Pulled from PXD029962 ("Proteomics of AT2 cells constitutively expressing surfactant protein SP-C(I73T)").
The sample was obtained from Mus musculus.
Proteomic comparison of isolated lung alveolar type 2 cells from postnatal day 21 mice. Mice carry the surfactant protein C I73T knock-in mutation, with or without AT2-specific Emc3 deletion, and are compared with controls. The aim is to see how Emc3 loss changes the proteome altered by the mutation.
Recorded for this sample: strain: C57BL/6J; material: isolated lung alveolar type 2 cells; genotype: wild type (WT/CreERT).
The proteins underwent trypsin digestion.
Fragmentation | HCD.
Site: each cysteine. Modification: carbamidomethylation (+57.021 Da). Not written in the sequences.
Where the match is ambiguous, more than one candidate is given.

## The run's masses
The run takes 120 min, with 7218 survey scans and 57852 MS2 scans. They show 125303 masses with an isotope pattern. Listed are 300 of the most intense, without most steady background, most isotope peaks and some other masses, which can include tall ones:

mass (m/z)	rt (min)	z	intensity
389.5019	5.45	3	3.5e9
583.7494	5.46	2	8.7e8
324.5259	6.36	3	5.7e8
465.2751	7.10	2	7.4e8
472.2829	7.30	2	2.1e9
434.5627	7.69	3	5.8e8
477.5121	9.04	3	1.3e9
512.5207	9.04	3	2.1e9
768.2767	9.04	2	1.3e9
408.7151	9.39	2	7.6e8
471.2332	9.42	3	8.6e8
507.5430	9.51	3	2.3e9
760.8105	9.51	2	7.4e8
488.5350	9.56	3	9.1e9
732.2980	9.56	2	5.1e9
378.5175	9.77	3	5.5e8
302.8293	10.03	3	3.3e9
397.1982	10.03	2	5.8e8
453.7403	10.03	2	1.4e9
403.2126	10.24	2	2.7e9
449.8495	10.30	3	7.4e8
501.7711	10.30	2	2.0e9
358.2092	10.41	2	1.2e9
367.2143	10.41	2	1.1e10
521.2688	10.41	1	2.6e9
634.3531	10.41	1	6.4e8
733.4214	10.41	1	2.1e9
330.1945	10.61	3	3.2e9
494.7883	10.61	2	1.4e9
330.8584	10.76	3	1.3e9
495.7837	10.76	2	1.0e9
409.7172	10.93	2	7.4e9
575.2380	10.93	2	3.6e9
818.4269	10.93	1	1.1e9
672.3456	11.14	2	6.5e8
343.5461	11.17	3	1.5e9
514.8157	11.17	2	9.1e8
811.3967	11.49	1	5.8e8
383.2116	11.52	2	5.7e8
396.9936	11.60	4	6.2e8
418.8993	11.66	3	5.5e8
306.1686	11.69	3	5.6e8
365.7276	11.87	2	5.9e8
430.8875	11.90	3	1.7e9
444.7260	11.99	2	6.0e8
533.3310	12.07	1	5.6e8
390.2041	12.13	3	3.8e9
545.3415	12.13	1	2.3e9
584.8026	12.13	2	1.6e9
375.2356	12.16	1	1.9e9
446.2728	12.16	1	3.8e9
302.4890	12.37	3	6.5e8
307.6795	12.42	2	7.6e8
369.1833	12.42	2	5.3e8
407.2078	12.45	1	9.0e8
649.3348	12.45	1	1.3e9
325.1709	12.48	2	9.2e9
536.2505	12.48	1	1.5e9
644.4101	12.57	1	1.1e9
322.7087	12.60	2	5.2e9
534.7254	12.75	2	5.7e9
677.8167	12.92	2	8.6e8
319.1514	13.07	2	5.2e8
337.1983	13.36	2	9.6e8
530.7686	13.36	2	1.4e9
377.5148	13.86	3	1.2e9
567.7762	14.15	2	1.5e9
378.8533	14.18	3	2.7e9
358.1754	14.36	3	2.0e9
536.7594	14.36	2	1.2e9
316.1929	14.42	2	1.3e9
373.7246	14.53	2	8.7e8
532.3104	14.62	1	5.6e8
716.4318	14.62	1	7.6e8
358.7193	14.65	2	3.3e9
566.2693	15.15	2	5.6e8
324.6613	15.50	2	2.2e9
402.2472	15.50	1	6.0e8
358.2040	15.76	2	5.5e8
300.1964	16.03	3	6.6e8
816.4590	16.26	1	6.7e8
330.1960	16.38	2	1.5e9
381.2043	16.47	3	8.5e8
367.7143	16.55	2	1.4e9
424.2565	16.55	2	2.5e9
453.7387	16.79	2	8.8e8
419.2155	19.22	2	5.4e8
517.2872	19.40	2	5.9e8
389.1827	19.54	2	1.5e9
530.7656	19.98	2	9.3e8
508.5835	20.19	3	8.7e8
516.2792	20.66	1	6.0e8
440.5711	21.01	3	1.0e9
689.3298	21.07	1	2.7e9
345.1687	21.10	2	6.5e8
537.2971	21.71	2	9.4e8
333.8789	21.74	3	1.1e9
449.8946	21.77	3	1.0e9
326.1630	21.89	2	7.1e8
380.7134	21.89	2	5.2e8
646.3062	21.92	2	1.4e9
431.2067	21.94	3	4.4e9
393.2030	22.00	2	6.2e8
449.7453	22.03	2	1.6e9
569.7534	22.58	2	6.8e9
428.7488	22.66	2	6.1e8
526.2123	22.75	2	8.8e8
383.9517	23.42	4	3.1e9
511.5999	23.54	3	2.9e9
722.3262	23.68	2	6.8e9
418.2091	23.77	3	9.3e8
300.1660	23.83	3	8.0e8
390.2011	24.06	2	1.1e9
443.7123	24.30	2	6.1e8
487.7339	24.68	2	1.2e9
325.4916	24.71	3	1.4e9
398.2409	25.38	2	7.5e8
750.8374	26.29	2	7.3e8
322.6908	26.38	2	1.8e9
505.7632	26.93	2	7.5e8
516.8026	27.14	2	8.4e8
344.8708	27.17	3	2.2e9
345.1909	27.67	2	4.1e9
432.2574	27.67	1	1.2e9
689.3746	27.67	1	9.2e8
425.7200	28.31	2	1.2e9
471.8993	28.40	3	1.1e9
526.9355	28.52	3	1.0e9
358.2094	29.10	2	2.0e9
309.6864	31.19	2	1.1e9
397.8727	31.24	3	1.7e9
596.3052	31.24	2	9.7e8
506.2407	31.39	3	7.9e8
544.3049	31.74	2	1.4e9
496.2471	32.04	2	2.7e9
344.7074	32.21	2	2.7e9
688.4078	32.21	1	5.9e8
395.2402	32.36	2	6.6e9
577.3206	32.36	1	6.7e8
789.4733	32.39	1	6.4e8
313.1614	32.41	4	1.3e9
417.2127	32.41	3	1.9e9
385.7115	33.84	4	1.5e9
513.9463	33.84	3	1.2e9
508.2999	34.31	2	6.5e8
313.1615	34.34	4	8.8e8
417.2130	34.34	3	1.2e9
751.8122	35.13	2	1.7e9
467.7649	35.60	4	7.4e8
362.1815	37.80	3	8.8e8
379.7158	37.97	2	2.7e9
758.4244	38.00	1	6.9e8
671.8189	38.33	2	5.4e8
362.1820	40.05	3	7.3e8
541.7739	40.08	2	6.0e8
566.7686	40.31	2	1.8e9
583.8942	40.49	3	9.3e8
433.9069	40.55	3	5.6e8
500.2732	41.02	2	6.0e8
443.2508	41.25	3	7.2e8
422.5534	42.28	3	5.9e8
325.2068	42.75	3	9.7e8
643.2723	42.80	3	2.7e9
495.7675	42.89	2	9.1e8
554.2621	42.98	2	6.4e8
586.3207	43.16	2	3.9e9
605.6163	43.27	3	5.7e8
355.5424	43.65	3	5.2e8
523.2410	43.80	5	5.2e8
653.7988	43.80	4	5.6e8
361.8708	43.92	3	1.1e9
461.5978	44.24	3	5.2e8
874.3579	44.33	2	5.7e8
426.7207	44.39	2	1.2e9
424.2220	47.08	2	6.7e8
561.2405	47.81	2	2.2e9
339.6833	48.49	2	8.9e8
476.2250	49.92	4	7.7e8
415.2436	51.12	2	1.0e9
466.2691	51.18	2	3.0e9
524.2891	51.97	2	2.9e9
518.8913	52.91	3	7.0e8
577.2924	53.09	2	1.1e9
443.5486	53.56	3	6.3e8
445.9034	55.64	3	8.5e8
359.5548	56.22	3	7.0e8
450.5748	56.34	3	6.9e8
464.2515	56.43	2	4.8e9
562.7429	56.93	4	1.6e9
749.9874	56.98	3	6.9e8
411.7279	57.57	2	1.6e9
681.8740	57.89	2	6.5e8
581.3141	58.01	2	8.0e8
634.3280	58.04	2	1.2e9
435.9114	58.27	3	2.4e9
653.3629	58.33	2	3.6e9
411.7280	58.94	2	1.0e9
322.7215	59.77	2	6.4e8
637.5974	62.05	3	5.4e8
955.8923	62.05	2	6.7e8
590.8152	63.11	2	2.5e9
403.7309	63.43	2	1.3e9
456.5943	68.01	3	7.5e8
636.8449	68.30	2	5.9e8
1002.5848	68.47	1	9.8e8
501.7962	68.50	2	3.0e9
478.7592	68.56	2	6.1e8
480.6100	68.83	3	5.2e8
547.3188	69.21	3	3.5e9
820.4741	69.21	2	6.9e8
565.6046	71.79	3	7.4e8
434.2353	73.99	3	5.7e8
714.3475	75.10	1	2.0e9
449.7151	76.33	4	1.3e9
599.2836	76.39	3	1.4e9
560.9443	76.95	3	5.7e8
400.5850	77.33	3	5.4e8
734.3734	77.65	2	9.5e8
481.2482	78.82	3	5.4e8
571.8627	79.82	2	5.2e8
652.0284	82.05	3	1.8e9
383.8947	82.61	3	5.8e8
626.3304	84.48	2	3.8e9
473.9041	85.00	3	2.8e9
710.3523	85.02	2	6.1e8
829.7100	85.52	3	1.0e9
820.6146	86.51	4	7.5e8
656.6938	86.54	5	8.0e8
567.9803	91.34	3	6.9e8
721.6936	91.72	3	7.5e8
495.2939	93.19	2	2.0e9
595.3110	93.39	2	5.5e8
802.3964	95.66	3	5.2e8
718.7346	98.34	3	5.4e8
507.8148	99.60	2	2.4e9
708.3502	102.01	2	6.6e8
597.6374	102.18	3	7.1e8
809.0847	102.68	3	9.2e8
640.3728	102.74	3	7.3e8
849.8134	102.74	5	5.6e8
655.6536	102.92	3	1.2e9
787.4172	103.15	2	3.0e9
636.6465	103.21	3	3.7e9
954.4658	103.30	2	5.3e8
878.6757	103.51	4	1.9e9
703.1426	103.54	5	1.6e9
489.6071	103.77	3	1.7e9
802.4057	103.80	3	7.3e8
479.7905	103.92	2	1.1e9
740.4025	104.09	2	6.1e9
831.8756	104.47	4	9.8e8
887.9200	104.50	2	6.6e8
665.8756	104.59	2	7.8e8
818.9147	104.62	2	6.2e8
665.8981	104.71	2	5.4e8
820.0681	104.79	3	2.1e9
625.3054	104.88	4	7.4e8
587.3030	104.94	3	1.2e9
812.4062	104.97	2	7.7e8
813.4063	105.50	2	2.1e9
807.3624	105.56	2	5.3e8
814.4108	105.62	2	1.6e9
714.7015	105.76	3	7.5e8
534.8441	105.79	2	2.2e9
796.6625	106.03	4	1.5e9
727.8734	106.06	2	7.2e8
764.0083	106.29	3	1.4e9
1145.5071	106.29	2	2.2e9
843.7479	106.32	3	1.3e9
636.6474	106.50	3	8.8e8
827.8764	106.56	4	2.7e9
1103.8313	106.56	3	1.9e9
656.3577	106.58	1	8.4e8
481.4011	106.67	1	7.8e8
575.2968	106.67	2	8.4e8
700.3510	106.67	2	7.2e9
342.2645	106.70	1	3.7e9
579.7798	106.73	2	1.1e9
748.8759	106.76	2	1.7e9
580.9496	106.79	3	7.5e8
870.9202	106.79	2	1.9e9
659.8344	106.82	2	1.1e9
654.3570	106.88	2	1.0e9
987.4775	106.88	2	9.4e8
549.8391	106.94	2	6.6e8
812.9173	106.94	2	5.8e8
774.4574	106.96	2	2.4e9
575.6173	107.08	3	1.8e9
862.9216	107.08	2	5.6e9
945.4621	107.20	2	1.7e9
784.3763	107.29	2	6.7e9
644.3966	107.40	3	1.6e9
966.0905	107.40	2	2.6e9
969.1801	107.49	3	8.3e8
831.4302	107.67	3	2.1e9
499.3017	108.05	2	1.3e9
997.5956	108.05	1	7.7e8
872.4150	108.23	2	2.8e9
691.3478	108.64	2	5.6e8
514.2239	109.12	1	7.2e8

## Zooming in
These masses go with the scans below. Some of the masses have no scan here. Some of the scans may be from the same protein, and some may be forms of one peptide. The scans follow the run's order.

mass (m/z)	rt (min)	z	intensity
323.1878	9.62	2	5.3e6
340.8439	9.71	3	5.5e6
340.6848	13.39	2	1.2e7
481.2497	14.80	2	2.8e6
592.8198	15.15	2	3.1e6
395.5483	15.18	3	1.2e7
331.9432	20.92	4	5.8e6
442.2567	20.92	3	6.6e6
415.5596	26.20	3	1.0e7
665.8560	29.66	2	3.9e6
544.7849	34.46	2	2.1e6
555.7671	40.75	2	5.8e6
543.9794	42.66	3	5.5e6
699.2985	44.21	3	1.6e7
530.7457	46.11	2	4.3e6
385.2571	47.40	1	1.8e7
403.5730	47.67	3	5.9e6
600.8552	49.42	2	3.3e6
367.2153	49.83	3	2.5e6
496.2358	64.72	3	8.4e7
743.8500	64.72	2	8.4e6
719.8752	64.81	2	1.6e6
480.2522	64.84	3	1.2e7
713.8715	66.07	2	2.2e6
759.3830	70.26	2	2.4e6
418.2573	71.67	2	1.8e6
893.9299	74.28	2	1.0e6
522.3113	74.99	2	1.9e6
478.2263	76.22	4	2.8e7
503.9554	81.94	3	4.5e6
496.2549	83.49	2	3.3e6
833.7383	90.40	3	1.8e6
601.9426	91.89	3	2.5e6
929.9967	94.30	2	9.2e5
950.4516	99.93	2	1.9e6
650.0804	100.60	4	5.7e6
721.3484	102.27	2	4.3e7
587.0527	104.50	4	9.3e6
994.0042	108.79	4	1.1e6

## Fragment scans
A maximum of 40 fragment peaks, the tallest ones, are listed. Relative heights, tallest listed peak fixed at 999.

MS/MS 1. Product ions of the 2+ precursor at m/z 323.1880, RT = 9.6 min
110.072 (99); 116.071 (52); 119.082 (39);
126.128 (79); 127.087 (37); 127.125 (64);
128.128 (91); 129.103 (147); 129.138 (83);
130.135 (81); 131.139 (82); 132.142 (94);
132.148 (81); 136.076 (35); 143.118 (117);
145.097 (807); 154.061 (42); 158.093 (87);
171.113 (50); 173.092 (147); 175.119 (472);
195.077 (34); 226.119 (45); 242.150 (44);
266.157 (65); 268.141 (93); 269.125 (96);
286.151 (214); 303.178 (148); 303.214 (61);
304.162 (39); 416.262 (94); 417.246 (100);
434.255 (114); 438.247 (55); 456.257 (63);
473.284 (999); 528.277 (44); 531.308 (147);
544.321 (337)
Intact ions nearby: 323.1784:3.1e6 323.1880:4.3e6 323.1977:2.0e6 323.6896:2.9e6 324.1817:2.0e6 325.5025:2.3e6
Fragment ions: none made
Leading candidate: unknown

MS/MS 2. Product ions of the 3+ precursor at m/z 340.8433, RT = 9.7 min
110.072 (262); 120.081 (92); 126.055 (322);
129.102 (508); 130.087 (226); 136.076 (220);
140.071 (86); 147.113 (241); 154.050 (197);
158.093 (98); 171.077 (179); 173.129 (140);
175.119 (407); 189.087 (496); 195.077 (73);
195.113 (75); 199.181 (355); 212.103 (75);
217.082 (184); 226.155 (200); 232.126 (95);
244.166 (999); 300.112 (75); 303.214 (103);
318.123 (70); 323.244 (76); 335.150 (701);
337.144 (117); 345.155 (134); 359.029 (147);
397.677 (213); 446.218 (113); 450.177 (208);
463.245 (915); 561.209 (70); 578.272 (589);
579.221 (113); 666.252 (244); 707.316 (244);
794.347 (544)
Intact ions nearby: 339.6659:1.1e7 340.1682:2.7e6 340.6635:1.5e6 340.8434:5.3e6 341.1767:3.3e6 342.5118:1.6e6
Fragment ions:
147.113 → y1
303.214 → y2
463.245 → y3
232.126 → y3++
578.272 → y4
707.316 → y5
794.347 → y6
397.677 → y6++
129.102 → y1-H2O
130.087 → y1-NH3
446.218 → y3-NH3
345.155 → y5-H2O++
199.181 → a2
561.209 → internal EDCR
Leading candidate: IISEDCRK
Estimated confidence: very high

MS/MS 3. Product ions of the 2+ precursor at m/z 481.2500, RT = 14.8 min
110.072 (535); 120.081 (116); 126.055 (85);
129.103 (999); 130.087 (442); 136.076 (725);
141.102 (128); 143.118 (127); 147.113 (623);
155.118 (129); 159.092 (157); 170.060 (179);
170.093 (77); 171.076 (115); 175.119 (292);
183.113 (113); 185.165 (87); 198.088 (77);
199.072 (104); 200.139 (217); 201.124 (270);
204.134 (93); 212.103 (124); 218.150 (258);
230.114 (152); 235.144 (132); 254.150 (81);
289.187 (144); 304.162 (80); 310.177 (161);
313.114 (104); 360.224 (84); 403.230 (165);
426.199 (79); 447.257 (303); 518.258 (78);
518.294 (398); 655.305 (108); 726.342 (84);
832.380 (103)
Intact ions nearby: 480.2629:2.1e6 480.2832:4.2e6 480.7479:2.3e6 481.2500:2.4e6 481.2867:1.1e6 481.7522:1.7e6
Fragment ions:
147.113 → y1
218.150 → y2
289.187 → y3
360.224 → y4
447.257 → y5
518.294 → y6
129.103 → y1-H2O
130.087 → y1-NH3
200.139 → y2-H2O
201.124 → y2-NH3
198.088 → b2-H2O
199.072 → b2-NH3
313.114 → b3-H2O
426.199 → b4-H2O
655.305 → b7-H2O
726.342 → b8-H2O
212.103 → internal ASA-H2O
230.114 → internal ASA
Leading candidate: QSDLASAAAK
Estimated confidence: high

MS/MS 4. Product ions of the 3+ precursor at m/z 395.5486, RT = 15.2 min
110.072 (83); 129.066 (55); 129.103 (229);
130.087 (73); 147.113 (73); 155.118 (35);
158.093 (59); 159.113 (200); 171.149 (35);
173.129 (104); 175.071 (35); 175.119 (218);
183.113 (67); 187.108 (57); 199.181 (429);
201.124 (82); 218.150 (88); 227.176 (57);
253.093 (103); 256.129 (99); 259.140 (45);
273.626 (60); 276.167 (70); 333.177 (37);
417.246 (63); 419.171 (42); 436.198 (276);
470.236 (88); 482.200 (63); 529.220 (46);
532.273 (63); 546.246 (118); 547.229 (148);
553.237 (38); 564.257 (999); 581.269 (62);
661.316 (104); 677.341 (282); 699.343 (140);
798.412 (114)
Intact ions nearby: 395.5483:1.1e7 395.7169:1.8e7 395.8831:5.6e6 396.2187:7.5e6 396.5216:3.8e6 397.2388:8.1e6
Fragment ions:
147.113 → y1
218.150 → y2
333.177 → y3
470.236 → y4
699.343 → y6
798.412 → y7
201.124 → b2
129.103 → y1-H2O
130.087 → y1-NH3
581.269 → y5-NH3
183.113 → b2-H2O
173.129 → a2
482.200 → internal TQHD
110.072 → immonium H
Leading candidate: LSSVVTQHDAK
Estimated confidence: very high

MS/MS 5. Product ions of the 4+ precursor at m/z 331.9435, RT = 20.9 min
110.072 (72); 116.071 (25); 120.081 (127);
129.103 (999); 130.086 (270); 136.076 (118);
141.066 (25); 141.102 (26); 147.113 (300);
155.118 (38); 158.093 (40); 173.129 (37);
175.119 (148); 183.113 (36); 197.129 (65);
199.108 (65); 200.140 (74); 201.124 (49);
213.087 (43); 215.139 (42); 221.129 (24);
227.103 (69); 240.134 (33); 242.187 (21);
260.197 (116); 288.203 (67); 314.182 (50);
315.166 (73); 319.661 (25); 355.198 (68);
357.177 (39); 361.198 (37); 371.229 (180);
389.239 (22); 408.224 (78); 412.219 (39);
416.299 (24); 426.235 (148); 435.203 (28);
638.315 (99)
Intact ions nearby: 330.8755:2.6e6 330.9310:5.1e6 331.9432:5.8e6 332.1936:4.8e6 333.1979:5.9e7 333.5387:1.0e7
Fragment ions:
147.113 → y1
260.197 → y2
389.239 → y3
314.182 → y11++++
200.140 → b2
426.235 → b4
129.103 → y1-H2O
130.086 → y1-NH3
242.187 → y2-H2O
371.229 → y3-H2O
183.113 → b2-NH3
408.224 → b4-H2O
355.198 → internal KPE
412.219 → internal KAPD
638.315 → internal PEKAPD
Leading candidate: AKPEKAPDVELK
Estimated confidence: high

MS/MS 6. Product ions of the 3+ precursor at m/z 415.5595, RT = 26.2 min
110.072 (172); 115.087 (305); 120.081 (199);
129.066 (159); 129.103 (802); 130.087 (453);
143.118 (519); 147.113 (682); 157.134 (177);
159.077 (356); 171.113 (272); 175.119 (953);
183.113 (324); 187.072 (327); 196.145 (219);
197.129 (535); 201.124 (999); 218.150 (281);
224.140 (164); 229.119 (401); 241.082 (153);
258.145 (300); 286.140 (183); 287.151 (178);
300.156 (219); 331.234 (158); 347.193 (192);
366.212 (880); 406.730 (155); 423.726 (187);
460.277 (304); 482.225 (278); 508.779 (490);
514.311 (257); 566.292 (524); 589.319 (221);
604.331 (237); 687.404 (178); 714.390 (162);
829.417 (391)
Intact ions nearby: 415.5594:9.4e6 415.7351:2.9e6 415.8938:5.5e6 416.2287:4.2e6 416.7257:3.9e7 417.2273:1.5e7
Fragment ions:
175.119 → y1
366.212 → y6++
423.726 → y7++
508.779 → y9++
566.292 → y10++
229.119 → b2
300.156 → b3
514.311 → y4-NH3
714.390 → y6-NH3
829.417 → y7-NH3
201.124 → a2
286.140 → internal DAV
Leading candidate: IDAVDAETVRR
Estimated confidence: very high

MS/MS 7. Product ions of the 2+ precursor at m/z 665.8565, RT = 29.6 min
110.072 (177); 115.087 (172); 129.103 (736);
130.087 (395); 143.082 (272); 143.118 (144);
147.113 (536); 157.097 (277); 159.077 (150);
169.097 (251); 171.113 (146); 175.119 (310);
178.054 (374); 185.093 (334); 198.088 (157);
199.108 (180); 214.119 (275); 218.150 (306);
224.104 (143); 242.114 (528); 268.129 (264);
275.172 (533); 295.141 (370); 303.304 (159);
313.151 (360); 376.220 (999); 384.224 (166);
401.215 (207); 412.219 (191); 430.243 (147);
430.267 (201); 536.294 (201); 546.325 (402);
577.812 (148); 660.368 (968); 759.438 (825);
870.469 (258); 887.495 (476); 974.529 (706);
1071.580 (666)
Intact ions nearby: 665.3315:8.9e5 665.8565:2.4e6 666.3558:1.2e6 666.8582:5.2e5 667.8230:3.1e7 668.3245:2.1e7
Fragment ions:
147.113 → y1
218.150 → y2
275.172 → y3
376.220 → y4
546.325 → y6
660.368 → y7
759.438 → y8
887.495 → y9
974.529 → y10
1071.580 → y11
536.294 → y11++
159.077 → b2
129.103 → y1-H2O
130.087 → y1-NH3
870.469 → y9-NH3
577.812 → y12-H2O++
242.114 → b3-H2O
143.118 → internal GI-CO
157.097 → internal PS-CO
171.113 → internal GI
185.093 → internal PS
199.108 → internal TP
214.119 → internal VN
295.141 → internal PSQ-H2O
313.151 → internal PSQ
384.224 → internal VNGI
412.219 → internal PSQV
Leading candidate: ASTPSQVNGITGAK
Estimated confidence: very high

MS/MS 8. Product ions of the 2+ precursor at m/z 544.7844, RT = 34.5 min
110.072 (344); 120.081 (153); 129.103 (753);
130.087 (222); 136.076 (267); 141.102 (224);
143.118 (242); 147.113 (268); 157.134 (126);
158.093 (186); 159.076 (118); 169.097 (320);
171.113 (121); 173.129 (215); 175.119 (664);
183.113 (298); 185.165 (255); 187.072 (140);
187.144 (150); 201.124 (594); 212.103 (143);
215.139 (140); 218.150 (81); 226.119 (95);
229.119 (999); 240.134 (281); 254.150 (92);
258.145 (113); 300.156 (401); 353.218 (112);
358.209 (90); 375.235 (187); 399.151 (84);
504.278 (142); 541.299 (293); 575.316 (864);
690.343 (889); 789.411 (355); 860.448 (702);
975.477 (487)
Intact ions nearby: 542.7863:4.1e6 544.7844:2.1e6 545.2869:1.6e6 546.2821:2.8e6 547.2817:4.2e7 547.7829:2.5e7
Compared with scan 6, this peptide measures about 156.10 Da lighter. Recurring here: scan 6's b2, b3 and y1.
Fragment ions:
175.119 → y1
375.235 → y3
504.278 → y4
575.316 → y5
690.343 → y6
789.411 → y7
860.448 → y8
975.477 → y9
229.119 → b2
300.156 → b3
158.093 → y1-NH3
358.209 → y3-NH3
201.124 → a2
143.118 → internal AV-CO
159.076 → internal DA-CO
171.113 → internal AV
187.072 → internal DA
Leading candidate: IDAVDAETVR
Estimated confidence: very high

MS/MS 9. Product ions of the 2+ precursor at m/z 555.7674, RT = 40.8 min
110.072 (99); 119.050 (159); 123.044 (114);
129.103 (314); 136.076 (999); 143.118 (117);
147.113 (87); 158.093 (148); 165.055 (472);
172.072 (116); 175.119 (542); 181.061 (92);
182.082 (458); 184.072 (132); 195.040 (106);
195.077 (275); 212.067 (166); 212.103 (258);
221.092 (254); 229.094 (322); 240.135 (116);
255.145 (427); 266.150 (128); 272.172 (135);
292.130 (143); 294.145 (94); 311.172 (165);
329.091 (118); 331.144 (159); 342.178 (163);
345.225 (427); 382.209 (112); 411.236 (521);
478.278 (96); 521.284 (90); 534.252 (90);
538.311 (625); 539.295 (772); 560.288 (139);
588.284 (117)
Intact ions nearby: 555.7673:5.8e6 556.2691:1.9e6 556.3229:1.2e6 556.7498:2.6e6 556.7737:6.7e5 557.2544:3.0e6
Fragment ions:
147.113 → y1
534.252 → y5
221.092 → b2
292.130 → b3
129.103 → y1-H2O
136.076 → immonium Y
Leading candidate: YGAVWTGDNK
Estimated confidence: moderate

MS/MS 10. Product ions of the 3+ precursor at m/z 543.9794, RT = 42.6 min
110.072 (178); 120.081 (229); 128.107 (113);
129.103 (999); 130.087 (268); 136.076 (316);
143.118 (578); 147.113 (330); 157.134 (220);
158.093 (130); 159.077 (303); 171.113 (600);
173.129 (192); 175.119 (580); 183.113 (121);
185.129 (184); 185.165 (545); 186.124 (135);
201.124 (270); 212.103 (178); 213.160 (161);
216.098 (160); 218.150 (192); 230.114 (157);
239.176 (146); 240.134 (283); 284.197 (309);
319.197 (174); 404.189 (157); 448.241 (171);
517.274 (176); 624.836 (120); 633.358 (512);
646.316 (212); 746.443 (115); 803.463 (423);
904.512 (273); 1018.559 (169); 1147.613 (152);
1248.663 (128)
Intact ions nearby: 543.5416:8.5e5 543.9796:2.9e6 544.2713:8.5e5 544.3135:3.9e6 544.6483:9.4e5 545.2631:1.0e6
Fragment ions:
147.113 → y1
218.150 → y2
319.197 → y3
448.241 → y4
633.358 → y6
746.443 → y7
803.463 → y8
904.512 → y9
1018.559 → y10
171.113 → b2
284.197 → b3
129.103 → y1-H2O
130.087 → y1-NH3
201.124 → y2-NH3
143.118 → a2
157.134 → internal AI-CO
159.077 → internal TG
185.129 → internal AI
185.165 → internal IV-CO
186.124 → internal GK
212.103 → internal TGA-H2O
213.160 → internal IV
216.098 → internal NT
230.114 → internal TGA
Leading candidate: VAIVTGANTGIGKETAK
Estimated confidence: very high

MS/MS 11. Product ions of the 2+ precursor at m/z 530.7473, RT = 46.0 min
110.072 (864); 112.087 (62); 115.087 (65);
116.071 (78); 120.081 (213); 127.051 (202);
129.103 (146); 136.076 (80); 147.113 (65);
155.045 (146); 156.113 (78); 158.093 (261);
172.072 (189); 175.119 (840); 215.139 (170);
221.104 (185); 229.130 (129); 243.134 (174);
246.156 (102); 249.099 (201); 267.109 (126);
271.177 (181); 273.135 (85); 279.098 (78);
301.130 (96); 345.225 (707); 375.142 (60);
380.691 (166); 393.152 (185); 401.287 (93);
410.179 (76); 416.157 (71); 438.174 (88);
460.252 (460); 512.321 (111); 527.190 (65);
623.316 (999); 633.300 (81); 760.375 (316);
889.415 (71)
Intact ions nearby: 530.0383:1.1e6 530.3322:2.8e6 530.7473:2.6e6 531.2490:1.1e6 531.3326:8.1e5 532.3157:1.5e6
Fragment ions:
175.119 → y1
246.156 → y2
345.225 → y3
460.252 → y4
623.316 → y5
760.375 → y6
380.691 → y6++
889.415 → y7
172.072 → b2
438.174 → b4
158.093 → y1-NH3
229.130 → y2-NH3
155.045 → b2-NH3
410.179 → a4
249.099 → internal EH-H2O
267.109 → internal EH
273.135 → internal HY-CO
279.098 → internal YD
301.130 → internal HY
416.157 → internal HYD
110.072 → immonium H
112.087 → immonium R-NH3
136.076 → immonium Y
Leading candidate: GNEHYDVAR
Estimated confidence: very high

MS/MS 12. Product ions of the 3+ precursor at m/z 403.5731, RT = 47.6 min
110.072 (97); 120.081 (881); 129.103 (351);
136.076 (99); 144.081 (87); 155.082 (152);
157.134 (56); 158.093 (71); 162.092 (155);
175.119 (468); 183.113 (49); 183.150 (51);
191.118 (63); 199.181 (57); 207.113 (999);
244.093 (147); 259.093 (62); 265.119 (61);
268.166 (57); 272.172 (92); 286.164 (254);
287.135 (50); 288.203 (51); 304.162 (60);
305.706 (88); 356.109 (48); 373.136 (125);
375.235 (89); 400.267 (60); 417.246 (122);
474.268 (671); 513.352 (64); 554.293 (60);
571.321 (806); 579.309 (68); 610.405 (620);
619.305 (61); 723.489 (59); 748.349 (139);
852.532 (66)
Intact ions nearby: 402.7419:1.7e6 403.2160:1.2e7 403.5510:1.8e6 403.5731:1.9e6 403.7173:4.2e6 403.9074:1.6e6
Fragment ions:
175.119 → y1
272.172 → y2
400.267 → y3
513.352 → y4
610.405 → y5
305.706 → y5++
723.489 → y6
852.532 → y7
158.093 → y1-NH3
373.136 → internal NEE
Leading candidate: INEEIPLKPR
Estimated confidence: very high

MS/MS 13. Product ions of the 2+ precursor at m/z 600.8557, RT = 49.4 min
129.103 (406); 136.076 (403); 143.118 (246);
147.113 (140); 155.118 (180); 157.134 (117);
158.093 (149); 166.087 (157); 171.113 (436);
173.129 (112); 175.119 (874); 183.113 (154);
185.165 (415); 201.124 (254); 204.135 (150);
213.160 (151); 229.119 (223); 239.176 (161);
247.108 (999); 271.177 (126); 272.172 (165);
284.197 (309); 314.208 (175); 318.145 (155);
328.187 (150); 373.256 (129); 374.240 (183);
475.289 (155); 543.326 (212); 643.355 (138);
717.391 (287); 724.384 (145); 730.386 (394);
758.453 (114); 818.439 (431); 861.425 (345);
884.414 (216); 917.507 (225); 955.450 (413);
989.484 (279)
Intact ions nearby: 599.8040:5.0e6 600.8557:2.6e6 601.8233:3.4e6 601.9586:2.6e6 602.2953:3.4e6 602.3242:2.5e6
Against scan 10, this peptide measures about 429.22 Da lighter. Shared peaks include that scan's b2, b3 and y1. Moved by the same mass: that scan's y6 to 204.135 (y2 here), y8 to 374.240 (y4 here), y9 to 475.289 (y5 here).
Fragment ions:
147.113 → y1
204.135 → y2
374.240 → y4
475.289 → y5
717.391 → y8
818.439 → y9
917.507 → y10
171.113 → b2
284.197 → b3
129.103 → y1-H2O
143.118 → a2
314.208 → internal IVT
Leading candidate: VAIVTGANTGIGK
Estimated confidence: very high

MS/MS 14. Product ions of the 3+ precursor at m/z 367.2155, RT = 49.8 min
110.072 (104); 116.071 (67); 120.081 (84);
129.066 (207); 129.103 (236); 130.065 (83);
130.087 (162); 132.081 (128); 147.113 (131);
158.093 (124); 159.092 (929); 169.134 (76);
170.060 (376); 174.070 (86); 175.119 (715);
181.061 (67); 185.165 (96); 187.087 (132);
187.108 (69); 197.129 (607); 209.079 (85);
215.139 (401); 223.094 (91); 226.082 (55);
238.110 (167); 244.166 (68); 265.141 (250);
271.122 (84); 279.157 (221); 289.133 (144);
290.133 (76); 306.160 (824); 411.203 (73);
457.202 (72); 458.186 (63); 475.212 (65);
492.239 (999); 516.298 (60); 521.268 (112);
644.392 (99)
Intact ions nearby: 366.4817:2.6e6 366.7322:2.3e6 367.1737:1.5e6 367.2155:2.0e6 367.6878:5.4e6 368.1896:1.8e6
Fragment ions:
147.113 → y1
644.392 → y5
129.103 → y1-H2O
130.087 → y1-NH3
226.082 → b2-H2O
Leading candidate: QDVLMRPLK
Estimated confidence: high

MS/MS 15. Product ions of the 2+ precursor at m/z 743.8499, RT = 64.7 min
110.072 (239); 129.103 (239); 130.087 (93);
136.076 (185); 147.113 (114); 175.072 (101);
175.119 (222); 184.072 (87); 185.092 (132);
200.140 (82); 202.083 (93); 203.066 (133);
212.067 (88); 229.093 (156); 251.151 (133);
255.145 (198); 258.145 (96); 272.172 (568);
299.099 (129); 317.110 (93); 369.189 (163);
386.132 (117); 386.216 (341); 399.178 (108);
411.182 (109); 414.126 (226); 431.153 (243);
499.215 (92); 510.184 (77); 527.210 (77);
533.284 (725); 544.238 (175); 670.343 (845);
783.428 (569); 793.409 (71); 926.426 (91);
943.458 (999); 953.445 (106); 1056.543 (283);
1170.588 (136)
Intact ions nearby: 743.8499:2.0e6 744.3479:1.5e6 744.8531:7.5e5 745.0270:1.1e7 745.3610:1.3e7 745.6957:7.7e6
Fragment ions:
175.119 → y1
272.172 → y2
386.216 → y3
533.284 → y4
670.343 → y5
783.428 → y6
943.458 → y7
1056.543 → y8
1170.588 → y9
203.066 → b2
317.110 → b3
431.153 → b4
544.238 → b5
255.145 → y2-NH3
369.189 → y3-NH3
926.426 → y7-NH3
299.099 → b3-H2O
414.126 → b4-NH3
527.210 → b5-NH3
175.072 → a2
184.072 → internal SN-H2O
202.083 → internal SN
229.093 → internal NN
251.151 → internal LH
399.178 → internal HFN
411.182 → internal CLH
110.072 → immonium H
Leading candidate: DSNNLCLHFNPR
Estimated confidence: very high

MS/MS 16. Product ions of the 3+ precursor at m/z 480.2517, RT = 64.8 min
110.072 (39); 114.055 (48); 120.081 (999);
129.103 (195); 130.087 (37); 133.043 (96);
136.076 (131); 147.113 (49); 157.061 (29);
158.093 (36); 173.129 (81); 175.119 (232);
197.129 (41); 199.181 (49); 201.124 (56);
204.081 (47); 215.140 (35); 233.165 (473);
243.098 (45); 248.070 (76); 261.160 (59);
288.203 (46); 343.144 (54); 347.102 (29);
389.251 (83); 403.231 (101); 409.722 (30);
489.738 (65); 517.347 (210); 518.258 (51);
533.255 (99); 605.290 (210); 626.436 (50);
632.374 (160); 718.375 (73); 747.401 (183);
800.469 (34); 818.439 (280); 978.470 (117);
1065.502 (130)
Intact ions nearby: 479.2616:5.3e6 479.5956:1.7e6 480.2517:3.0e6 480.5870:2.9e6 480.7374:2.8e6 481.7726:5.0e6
Fragment ions:
175.119 → y1
288.203 → y2
389.251 → y3
517.347 → y4
632.374 → y5
747.401 → y6
818.439 → y7
409.722 → y7++
978.470 → y8
489.738 → y8++
1065.502 → y9
533.255 → y9++
261.160 → b2
158.093 → y1-NH3
233.165 → a2
173.129 → internal LS-CO
197.129 → internal TL-H2O
201.124 → internal LS
215.140 → internal TL
248.070 → internal SC
347.102 → internal CAD
120.081 → immonium F
133.043 → immonium C(cam)
Leading candidate: FILSCADDKTLR
Estimated confidence: very high

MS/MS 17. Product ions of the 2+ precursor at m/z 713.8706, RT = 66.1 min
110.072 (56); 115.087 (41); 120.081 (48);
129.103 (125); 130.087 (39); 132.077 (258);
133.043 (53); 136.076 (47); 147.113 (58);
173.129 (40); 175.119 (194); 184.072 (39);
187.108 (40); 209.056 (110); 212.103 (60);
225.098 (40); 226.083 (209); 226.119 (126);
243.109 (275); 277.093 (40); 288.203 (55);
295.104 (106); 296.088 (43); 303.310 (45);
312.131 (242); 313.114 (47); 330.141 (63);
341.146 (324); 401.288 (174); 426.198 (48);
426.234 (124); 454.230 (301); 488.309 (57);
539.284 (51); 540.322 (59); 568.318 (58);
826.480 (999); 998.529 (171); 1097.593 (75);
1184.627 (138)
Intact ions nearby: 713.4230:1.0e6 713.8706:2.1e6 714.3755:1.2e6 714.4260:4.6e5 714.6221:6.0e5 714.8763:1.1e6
Fragment ions:
175.119 → y1
288.203 → y2
401.288 → y3
826.480 → y7
998.529 → y9
1097.593 → y10
1184.627 → y11
243.109 → b2
330.141 → b3
225.098 → b2-H2O
226.083 → b2-NH3
312.131 → b3-H2O
313.114 → b3-NH3
187.108 → internal SV
212.103 → internal PN
426.198 → internal DPNV
539.284 → internal PNVDL
Leading candidate: NQSVGDPNVDLIR
Estimated confidence: very high

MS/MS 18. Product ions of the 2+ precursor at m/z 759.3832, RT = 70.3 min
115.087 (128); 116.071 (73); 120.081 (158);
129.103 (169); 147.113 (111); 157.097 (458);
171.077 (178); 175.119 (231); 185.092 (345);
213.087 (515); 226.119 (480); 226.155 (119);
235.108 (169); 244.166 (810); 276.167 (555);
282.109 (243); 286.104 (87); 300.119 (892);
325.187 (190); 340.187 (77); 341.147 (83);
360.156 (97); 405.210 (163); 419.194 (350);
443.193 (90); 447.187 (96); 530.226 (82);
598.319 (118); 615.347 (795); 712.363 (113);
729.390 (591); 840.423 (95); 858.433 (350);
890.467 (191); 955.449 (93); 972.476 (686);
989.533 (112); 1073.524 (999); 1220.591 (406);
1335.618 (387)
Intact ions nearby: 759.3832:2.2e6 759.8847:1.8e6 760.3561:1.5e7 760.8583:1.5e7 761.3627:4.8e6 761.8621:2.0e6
Fragment ions:
147.113 → y1
244.166 → y2
890.467 → y8
989.533 → y9
129.103 → y1-H2O
226.155 → y2-H2O
171.077 → b2-H2O
286.104 → b3-H2O
Leading candidate: STDPQVSTMVLDPK
Estimated confidence: high
Another precursor seems to contribute: SPDFTNENPLETR/2 at m/z 760.36, with y1 175.119, b2 185.092, y2 276.167, b3 300.119, y3 405.210, b4 447.187, y5 615.347, y6 729.390, y7 858.433, y8 972.476, y9 1073.524, y10 1220.591, y11 1335.618

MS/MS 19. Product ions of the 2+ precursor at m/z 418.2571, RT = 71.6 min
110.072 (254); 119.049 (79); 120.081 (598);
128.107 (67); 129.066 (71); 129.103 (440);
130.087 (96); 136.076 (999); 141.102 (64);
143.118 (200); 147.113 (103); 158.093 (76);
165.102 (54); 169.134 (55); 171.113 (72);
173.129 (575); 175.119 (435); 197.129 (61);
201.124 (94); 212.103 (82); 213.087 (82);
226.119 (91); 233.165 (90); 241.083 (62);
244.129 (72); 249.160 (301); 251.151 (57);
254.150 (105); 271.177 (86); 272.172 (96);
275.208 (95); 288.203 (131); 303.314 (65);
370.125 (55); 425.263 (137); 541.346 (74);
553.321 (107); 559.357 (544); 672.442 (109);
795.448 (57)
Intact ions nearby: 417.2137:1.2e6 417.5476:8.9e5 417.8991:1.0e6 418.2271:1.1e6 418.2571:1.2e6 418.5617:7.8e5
Fragment ions:
175.119 → y1
288.203 → y2
559.357 → y5
672.442 → y6
158.093 → y1-NH3
271.177 → y2-NH3
541.346 → y5-H2O
249.160 → a2
143.118 → internal LG-CO
171.113 → internal LG
136.076 → immonium Y
Leading candidate: YLGTLLR
Estimated confidence: high
Other possibilities: YIGTIIR - very low
The sequence fits with Ile and with Leu.

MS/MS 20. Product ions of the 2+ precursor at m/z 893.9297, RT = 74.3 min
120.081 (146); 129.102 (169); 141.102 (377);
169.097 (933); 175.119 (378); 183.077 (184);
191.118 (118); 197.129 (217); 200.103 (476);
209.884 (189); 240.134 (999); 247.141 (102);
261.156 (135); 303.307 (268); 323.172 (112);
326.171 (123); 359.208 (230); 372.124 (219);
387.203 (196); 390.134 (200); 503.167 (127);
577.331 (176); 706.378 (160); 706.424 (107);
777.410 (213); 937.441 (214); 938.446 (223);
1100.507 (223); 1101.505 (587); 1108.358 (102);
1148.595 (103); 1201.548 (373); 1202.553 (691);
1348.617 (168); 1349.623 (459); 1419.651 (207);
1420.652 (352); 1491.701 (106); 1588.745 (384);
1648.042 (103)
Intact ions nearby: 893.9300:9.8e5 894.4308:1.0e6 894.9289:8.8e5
Fragment ions:
175.119 → y1
577.331 → y5
706.378 → y6
777.410 → y7
937.441 → y8
1100.507 → y9
1201.548 → y10
1348.617 → y11
1419.651 → y12
200.103 → b2
183.077 → b2-NH3
240.134 → internal PAA
387.203 → internal PAAF
120.081 → immonium F
938.446 → y8 iso1
1420.652 → y12 iso1
Leading candidate: AQPAAFTYCAETSTLR
Estimated confidence: very high

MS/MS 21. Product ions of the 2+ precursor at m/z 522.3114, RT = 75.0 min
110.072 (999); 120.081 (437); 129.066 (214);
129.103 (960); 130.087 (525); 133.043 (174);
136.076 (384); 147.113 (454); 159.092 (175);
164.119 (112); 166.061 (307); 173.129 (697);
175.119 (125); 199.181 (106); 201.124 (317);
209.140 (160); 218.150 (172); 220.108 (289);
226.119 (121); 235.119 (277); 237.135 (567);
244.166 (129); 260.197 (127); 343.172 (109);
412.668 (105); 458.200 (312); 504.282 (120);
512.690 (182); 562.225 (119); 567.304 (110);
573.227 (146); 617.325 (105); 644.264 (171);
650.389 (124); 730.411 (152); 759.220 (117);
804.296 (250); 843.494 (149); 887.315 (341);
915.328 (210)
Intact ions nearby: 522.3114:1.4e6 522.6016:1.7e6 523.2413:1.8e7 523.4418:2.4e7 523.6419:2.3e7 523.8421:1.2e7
Fragment ions:
147.113 → y1
260.197 → y2
617.325 → y5
730.411 → y6
843.494 → y7
201.124 → b2
129.103 → y1-H2O
130.087 → y1-NH3
173.129 → a2
Leading candidate: SLLLNNELK
Estimated confidence: very high

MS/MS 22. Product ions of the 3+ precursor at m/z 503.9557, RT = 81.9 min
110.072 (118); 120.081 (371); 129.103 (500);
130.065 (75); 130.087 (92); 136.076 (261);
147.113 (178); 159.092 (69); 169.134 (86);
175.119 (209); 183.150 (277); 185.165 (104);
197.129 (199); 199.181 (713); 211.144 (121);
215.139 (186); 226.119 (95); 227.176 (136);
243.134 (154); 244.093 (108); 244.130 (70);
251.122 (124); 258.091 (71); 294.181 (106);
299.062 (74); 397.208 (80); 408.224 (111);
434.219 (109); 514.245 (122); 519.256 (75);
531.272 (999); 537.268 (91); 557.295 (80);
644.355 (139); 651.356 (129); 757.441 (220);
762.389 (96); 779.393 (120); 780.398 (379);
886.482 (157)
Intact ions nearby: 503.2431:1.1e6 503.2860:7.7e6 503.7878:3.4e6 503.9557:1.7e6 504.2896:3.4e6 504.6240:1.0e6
Fragment ions:
175.119 → y1
434.219 → y3
531.272 → y4
644.355 → y5
757.441 → y6
886.482 → y7
197.129 → b2
514.245 → y4-NH3
169.134 → a2
397.208 → internal PLAD
Leading candidate: VPLADKELLPCVR
Estimated confidence: very high

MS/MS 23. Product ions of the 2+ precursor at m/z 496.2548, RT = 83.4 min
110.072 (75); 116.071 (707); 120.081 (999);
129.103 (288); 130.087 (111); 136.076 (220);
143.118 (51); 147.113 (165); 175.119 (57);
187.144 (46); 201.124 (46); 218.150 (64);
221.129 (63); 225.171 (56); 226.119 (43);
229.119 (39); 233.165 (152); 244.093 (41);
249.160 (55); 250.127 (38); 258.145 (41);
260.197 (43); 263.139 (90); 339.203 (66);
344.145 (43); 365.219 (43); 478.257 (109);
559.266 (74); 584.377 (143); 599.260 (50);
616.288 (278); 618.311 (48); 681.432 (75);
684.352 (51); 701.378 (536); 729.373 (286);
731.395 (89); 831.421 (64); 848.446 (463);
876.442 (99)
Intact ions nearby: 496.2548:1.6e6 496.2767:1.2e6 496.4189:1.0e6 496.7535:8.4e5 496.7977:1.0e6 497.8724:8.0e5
Fragment ions:
116.071 → y1
263.139 → y2
559.266 → b4
616.288 → b5
729.373 → b6
876.442 → b7
599.260 → b5-NH3
701.378 → a6
848.446 → a7
120.081 → immonium F
Leading candidate: RICEGLFP
Estimated confidence: high

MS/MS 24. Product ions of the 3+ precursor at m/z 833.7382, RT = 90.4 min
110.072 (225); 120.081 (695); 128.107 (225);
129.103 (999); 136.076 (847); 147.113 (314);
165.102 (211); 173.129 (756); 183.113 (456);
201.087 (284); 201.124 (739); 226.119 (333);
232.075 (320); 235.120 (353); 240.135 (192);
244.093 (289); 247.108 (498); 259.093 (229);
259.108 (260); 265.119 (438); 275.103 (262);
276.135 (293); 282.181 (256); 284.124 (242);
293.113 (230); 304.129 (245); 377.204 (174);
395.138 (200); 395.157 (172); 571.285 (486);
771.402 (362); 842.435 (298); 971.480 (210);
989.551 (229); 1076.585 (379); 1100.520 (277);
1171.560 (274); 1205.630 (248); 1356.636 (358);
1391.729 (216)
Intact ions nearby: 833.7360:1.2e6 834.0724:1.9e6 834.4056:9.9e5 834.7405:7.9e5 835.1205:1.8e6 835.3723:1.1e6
Fragment ions:
147.113 → y1
377.204 → y3
571.285 → y5
771.402 → y7
842.435 → y8
971.480 → y9
1100.520 → y10
1171.560 → y11
1356.636 → y13
201.124 → b2
129.103 → y1-H2O
183.113 → b2-H2O
282.181 → b3-H2O
173.129 → a2
110.072 → immonium H
Leading candidate: VTVDQAEEATVGQAEEATVGHTEK
Estimated confidence: high

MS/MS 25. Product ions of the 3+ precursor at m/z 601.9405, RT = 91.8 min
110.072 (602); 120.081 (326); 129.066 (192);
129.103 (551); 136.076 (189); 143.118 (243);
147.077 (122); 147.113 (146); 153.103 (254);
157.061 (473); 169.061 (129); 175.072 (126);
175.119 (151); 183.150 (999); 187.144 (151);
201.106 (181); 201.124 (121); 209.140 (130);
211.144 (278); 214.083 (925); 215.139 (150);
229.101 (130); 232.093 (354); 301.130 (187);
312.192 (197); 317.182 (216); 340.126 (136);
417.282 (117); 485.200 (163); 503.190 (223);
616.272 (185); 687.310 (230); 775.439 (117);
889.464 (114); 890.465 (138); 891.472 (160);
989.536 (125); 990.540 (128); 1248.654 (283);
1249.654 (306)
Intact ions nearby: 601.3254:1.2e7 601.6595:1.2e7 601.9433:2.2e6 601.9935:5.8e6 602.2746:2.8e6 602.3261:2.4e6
Fragment ions:
485.200 → y4
340.126 → b3
503.190 → b4
616.272 → b5
687.310 → b6
110.072 → immonium H
136.076 → immonium Y
Leading candidate: HSDYLAPMIQYHVDD
Estimated confidence: high

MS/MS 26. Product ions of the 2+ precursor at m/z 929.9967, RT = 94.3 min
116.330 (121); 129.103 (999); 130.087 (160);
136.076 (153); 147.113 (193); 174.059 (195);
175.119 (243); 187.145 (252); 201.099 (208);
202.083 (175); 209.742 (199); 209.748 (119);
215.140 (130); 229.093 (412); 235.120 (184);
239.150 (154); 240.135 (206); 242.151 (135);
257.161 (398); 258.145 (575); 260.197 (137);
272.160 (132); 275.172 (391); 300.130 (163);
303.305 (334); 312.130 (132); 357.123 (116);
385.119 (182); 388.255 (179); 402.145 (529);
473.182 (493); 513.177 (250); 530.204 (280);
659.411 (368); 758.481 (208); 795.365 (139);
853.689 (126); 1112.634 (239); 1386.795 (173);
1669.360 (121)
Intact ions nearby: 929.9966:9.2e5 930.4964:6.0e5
Fragment ions:
147.113 → y1
275.172 → y2
388.255 → y3
659.411 → y6
758.481 → y7
1386.795 → y13
174.059 → b1
402.145 → b3
473.182 → b4
530.204 → b5
129.103 → y1-H2O
130.087 → y1-NH3
257.161 → y2-H2O
258.145 → y2-NH3
385.119 → b3-NH3
513.177 → b5-NH3
201.099 → internal NN-CO
202.083 → internal NS
229.093 → internal NN
242.151 → internal IQ
272.160 → internal SAL
300.130 → internal NNA
Leading candidate: (+42.01)-MNNAGLNSEKVSALIQK
Estimated confidence: high

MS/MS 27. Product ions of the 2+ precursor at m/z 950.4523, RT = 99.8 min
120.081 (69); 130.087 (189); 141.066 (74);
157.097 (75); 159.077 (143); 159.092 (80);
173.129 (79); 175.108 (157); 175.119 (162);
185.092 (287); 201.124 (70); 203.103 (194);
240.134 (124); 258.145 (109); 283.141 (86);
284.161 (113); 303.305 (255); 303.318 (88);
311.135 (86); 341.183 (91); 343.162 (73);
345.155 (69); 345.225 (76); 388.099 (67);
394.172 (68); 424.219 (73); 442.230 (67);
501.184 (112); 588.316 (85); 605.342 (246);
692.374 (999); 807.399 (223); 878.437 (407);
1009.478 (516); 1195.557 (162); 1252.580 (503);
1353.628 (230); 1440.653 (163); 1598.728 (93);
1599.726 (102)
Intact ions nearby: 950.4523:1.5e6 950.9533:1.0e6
Fragment ions:
175.119 → y1
345.225 → y3
605.342 → y5
692.374 → y6
807.399 → y7
878.437 → y8
1009.478 → y9
1195.557 → y10
1252.580 → y11
1353.628 → y12
1440.653 → y13
1598.728 → y15
203.103 → b2
588.316 → y5-NH3
185.092 → b2-H2O
284.161 → b3-H2O
341.183 → b4-H2O
442.230 → b5-H2O
175.108 → a2
141.066 → internal GT-H2O
157.097 → internal VG
159.077 → internal GT
173.129 → internal TV-CO
201.124 → internal TV
240.134 → internal TVG-H2O
258.145 → internal TVG
345.155 → internal TGW
159.092 → immonium W
1599.726 → y15 iso1
Leading candidate: TTVGTSTGWMADSPYGLR
Estimated confidence: very high

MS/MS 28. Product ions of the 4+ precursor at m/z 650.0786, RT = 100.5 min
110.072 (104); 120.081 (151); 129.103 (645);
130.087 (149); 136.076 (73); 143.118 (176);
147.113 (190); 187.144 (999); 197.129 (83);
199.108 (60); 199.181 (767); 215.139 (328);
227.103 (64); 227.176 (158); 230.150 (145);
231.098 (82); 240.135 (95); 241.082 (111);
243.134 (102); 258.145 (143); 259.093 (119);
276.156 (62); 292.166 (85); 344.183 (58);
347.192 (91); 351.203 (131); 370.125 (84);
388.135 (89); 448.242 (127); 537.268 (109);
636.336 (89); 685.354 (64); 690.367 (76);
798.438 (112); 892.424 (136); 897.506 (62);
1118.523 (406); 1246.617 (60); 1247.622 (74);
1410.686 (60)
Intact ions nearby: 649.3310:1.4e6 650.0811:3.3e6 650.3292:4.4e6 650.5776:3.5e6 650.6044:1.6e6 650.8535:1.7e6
Fragment ions:
147.113 → y1
276.156 → y2
347.192 → y3
448.242 → y4
690.367 → y6
892.424 → y8
1118.523 → y10
1246.617 → y11
227.176 → b2
129.103 → y1-H2O
130.087 → y1-NH3
258.145 → y2-H2O
199.181 → a2
344.183 → internal TLE
370.125 → internal EEE-H2O
388.135 → internal EEE
136.076 → immonium Y
1247.622 → y11 iso1
Leading candidate: LITLEEEMTKYKPESDELTAEK
Estimated confidence: high

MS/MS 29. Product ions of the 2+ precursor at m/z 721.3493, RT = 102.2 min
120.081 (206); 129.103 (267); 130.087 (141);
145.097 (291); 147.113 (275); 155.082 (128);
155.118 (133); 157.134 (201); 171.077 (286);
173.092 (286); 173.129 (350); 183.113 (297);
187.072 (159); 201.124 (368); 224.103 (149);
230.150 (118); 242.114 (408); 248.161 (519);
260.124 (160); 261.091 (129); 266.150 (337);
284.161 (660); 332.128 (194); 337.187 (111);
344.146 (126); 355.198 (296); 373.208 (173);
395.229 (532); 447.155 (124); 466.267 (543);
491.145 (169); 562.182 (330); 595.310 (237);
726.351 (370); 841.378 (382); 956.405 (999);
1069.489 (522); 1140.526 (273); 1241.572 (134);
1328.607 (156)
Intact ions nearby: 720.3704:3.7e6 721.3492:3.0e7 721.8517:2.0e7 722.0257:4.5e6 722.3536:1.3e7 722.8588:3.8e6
Fragment ions:
147.113 → y1
248.161 → y2
395.229 → y3
466.267 → y4
595.310 → y5
726.351 → y6
841.378 → y7
956.405 → y8
1069.489 → y9
1140.526 → y10
1241.572 → y11
1328.607 → y12
201.124 → b2
373.208 → b4
129.103 → y1-H2O
130.087 → y1-NH3
230.150 → y2-H2O
183.113 → b2-H2O
284.161 → b3-H2O
355.198 → b4-H2O
173.129 → a2
145.097 → internal TA-CO
155.082 → internal TA-H2O
173.092 → internal TA
242.114 → internal STA-H2O
260.124 → internal STA
261.091 → internal ME
332.128 → internal MEA
344.146 → internal IDD
447.155 → internal DMEA
491.145 → internal DDME
120.081 → immonium F
Leading candidate: ISTAIDDMEAFTK
Estimated confidence: very high

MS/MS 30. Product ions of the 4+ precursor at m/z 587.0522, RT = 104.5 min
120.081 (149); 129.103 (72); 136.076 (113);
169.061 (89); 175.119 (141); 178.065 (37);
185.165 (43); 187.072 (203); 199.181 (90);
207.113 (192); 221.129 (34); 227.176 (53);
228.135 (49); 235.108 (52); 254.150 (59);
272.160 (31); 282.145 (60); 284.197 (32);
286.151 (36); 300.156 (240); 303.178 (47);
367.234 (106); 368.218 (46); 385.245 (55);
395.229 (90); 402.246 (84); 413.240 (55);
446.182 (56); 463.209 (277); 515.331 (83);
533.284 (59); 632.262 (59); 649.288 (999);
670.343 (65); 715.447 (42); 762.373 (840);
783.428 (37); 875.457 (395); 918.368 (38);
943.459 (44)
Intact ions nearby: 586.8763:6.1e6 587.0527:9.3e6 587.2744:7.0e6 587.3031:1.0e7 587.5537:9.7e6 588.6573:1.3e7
Against scan 15, this peptide measures about 858.49 Da heavier. Shared peaks include that scan's y1, y4, y5, y6 and y7.
Fragment ions:
175.119 → y1
533.284 → y4
670.343 → y5
783.428 → y6
943.459 → y7
235.108 → b2
207.113 → a2
120.081 → immonium F
Leading candidate: SFVLNLGKDSNNLCLHFNPR
Estimated confidence: high

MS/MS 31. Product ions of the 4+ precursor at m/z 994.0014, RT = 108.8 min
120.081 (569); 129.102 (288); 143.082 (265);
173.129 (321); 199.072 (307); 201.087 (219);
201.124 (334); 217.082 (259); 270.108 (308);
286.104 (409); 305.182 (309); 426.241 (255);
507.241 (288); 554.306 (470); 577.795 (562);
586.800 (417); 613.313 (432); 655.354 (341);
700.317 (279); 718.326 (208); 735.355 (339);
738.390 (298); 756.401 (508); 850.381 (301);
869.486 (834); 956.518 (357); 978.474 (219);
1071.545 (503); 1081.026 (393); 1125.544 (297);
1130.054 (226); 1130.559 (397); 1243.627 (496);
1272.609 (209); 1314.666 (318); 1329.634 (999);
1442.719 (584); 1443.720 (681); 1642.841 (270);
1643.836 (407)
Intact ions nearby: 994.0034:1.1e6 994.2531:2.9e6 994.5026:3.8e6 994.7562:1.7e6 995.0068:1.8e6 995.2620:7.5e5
Fragment ions:
305.182 → y3
507.241 → y5
735.355 → y7
850.381 → y8
978.474 → y9
1125.544 → y10
1272.609 → y11
1329.634 → y12
1442.719 → y13
1642.841 → y15
1130.054 → y21++
554.306 → b6
655.354 → b7
756.401 → b8
869.486 → b9
956.518 → b10
1071.545 → b11
586.800 → b12++
1243.627 → b13
1314.666 → b14
129.102 → y1-H2O
201.124 → y2-NH3
718.326 → y7-NH3
738.390 → b8-H2O
426.241 → b9-H2O++
577.795 → b12-H2O++
613.313 → b13-H2O++
143.082 → internal AA
199.072 → internal DT-H2O
201.087 → internal AE
217.082 → internal DT
120.081 → immonium F
1130.559 → y21++ iso1
1443.720 → y13 iso1
1643.836 → y15 iso1
Leading candidate: RTGPAATTLSDTAAAESLVDSSEVTVIGFFKDVESDSAK
Estimated confidence: very high

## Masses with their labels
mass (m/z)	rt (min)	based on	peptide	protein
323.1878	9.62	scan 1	not assigned	-
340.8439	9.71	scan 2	IISEDCRK	Nt5c3b
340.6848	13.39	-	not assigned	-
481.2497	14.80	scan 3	QSDLASAAAK	Ints4
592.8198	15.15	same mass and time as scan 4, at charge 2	LSSVVTQHDAK	Yars1
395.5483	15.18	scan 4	LSSVVTQHDAK	Yars1
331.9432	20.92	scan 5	AKPEKAPDVELK	Samhd1
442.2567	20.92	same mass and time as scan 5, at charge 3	AKPEKAPDVELK	Samhd1
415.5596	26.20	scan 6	IDAVDAETVRR	Pmpcb
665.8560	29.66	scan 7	ASTPSQVNGITGAK	Mybbp1a
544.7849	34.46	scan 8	IDAVDAETVR	Pmpcb
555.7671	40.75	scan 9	YGAVWTGDNK (uncertain)	Ganc, if the peptide is right
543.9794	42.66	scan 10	VAIVTGANTGIGKETAK	Rdh11
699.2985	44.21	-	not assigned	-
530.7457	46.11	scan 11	GNEHYDVAR	Atp5f1b
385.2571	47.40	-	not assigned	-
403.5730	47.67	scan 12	INEEIPLKPR	Ganc
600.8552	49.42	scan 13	VAIVTGANTGIGK	Rdh11
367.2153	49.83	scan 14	QDVLMRPLK	Tjp3
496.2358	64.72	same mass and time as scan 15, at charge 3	DSNNLCLHFNPR	Lgals1
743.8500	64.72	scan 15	DSNNLCLHFNPR	Lgals1
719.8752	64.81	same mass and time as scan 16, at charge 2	FILSCADDKTLR	Pafah1b1
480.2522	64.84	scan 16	FILSCADDKTLR	Pafah1b1
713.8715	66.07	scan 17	NQSVGDPNVDLIR	Scarb2
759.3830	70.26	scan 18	STDPQVSTMVLDPK	Slc11a2
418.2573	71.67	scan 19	YLGTLLR	Ric8a (or a close relative)
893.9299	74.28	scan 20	AQPAAFTYCAETSTLR	Ganc
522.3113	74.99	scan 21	SLLLNNELK	Txndc11
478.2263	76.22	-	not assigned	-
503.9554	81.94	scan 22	VPLADKELLPCVR	Aifm2
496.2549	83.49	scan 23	RICEGLFP	Pmm2
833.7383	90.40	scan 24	VTVDQAEEATVGQAEEATVGHTEK	Akap5
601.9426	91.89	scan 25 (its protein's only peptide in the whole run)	HSDYLAPMIQYHVDD	Cimap1b (rests on one peptide)
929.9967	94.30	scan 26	(+42.01)-MNNAGLNSEKVSALIQK	Blmh
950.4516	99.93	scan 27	TTVGTSTGWMADSPYGLR	Ganc
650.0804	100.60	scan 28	LITLEEEMTKYKPESDELTAEK	P4hb
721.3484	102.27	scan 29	ISTAIDDMEAFTK	Samhd1
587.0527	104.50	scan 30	SFVLNLGKDSNNLCLHFNPR	Lgals1
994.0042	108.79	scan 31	RTGPAATTLSDTAAAESLVDSSEVTVIGFFKDVESDSAK	P4hb

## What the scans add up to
- Scans 5 and 29: 2 peptides of Deoxynucleoside triphosphate triphosphohydrolase SAMHD1 (Samhd1, Q60710). These scans cover residues 452-464 and 525-536 of its 658 residues.
- Scans 6 and 8: 2 peptides of Mitochondrial-processing peptidase subunit beta (Pmpcb, Q9CXT8). These scans cover residues 442-452 of its 489 residues.
- Scans 10 and 13: 2 peptides of Retinol dehydrogenase 11 (Rdh11, Q9QYF1). These scans cover residues 40-56 of its 316 residues.
- Scans 12, 20 and 27: 3 peptides of MFLJ00088 protein (Ganc, Q5DU67). These scans cover residues 77-86, 773-790 and 872-887 of its 904 residues. Scan 9 may belong here too.
- Scans 15 and 30: 2 peptides of Galectin-1 (Lgals1, P16045). These scans cover residues 30-49 of its 135 residues.
- Scans 28 and 31: 2 peptides of Protein disulfide-isomerase (P4hb, P09103). These scans cover residues 134-172 and 319-340 of its 509 residues.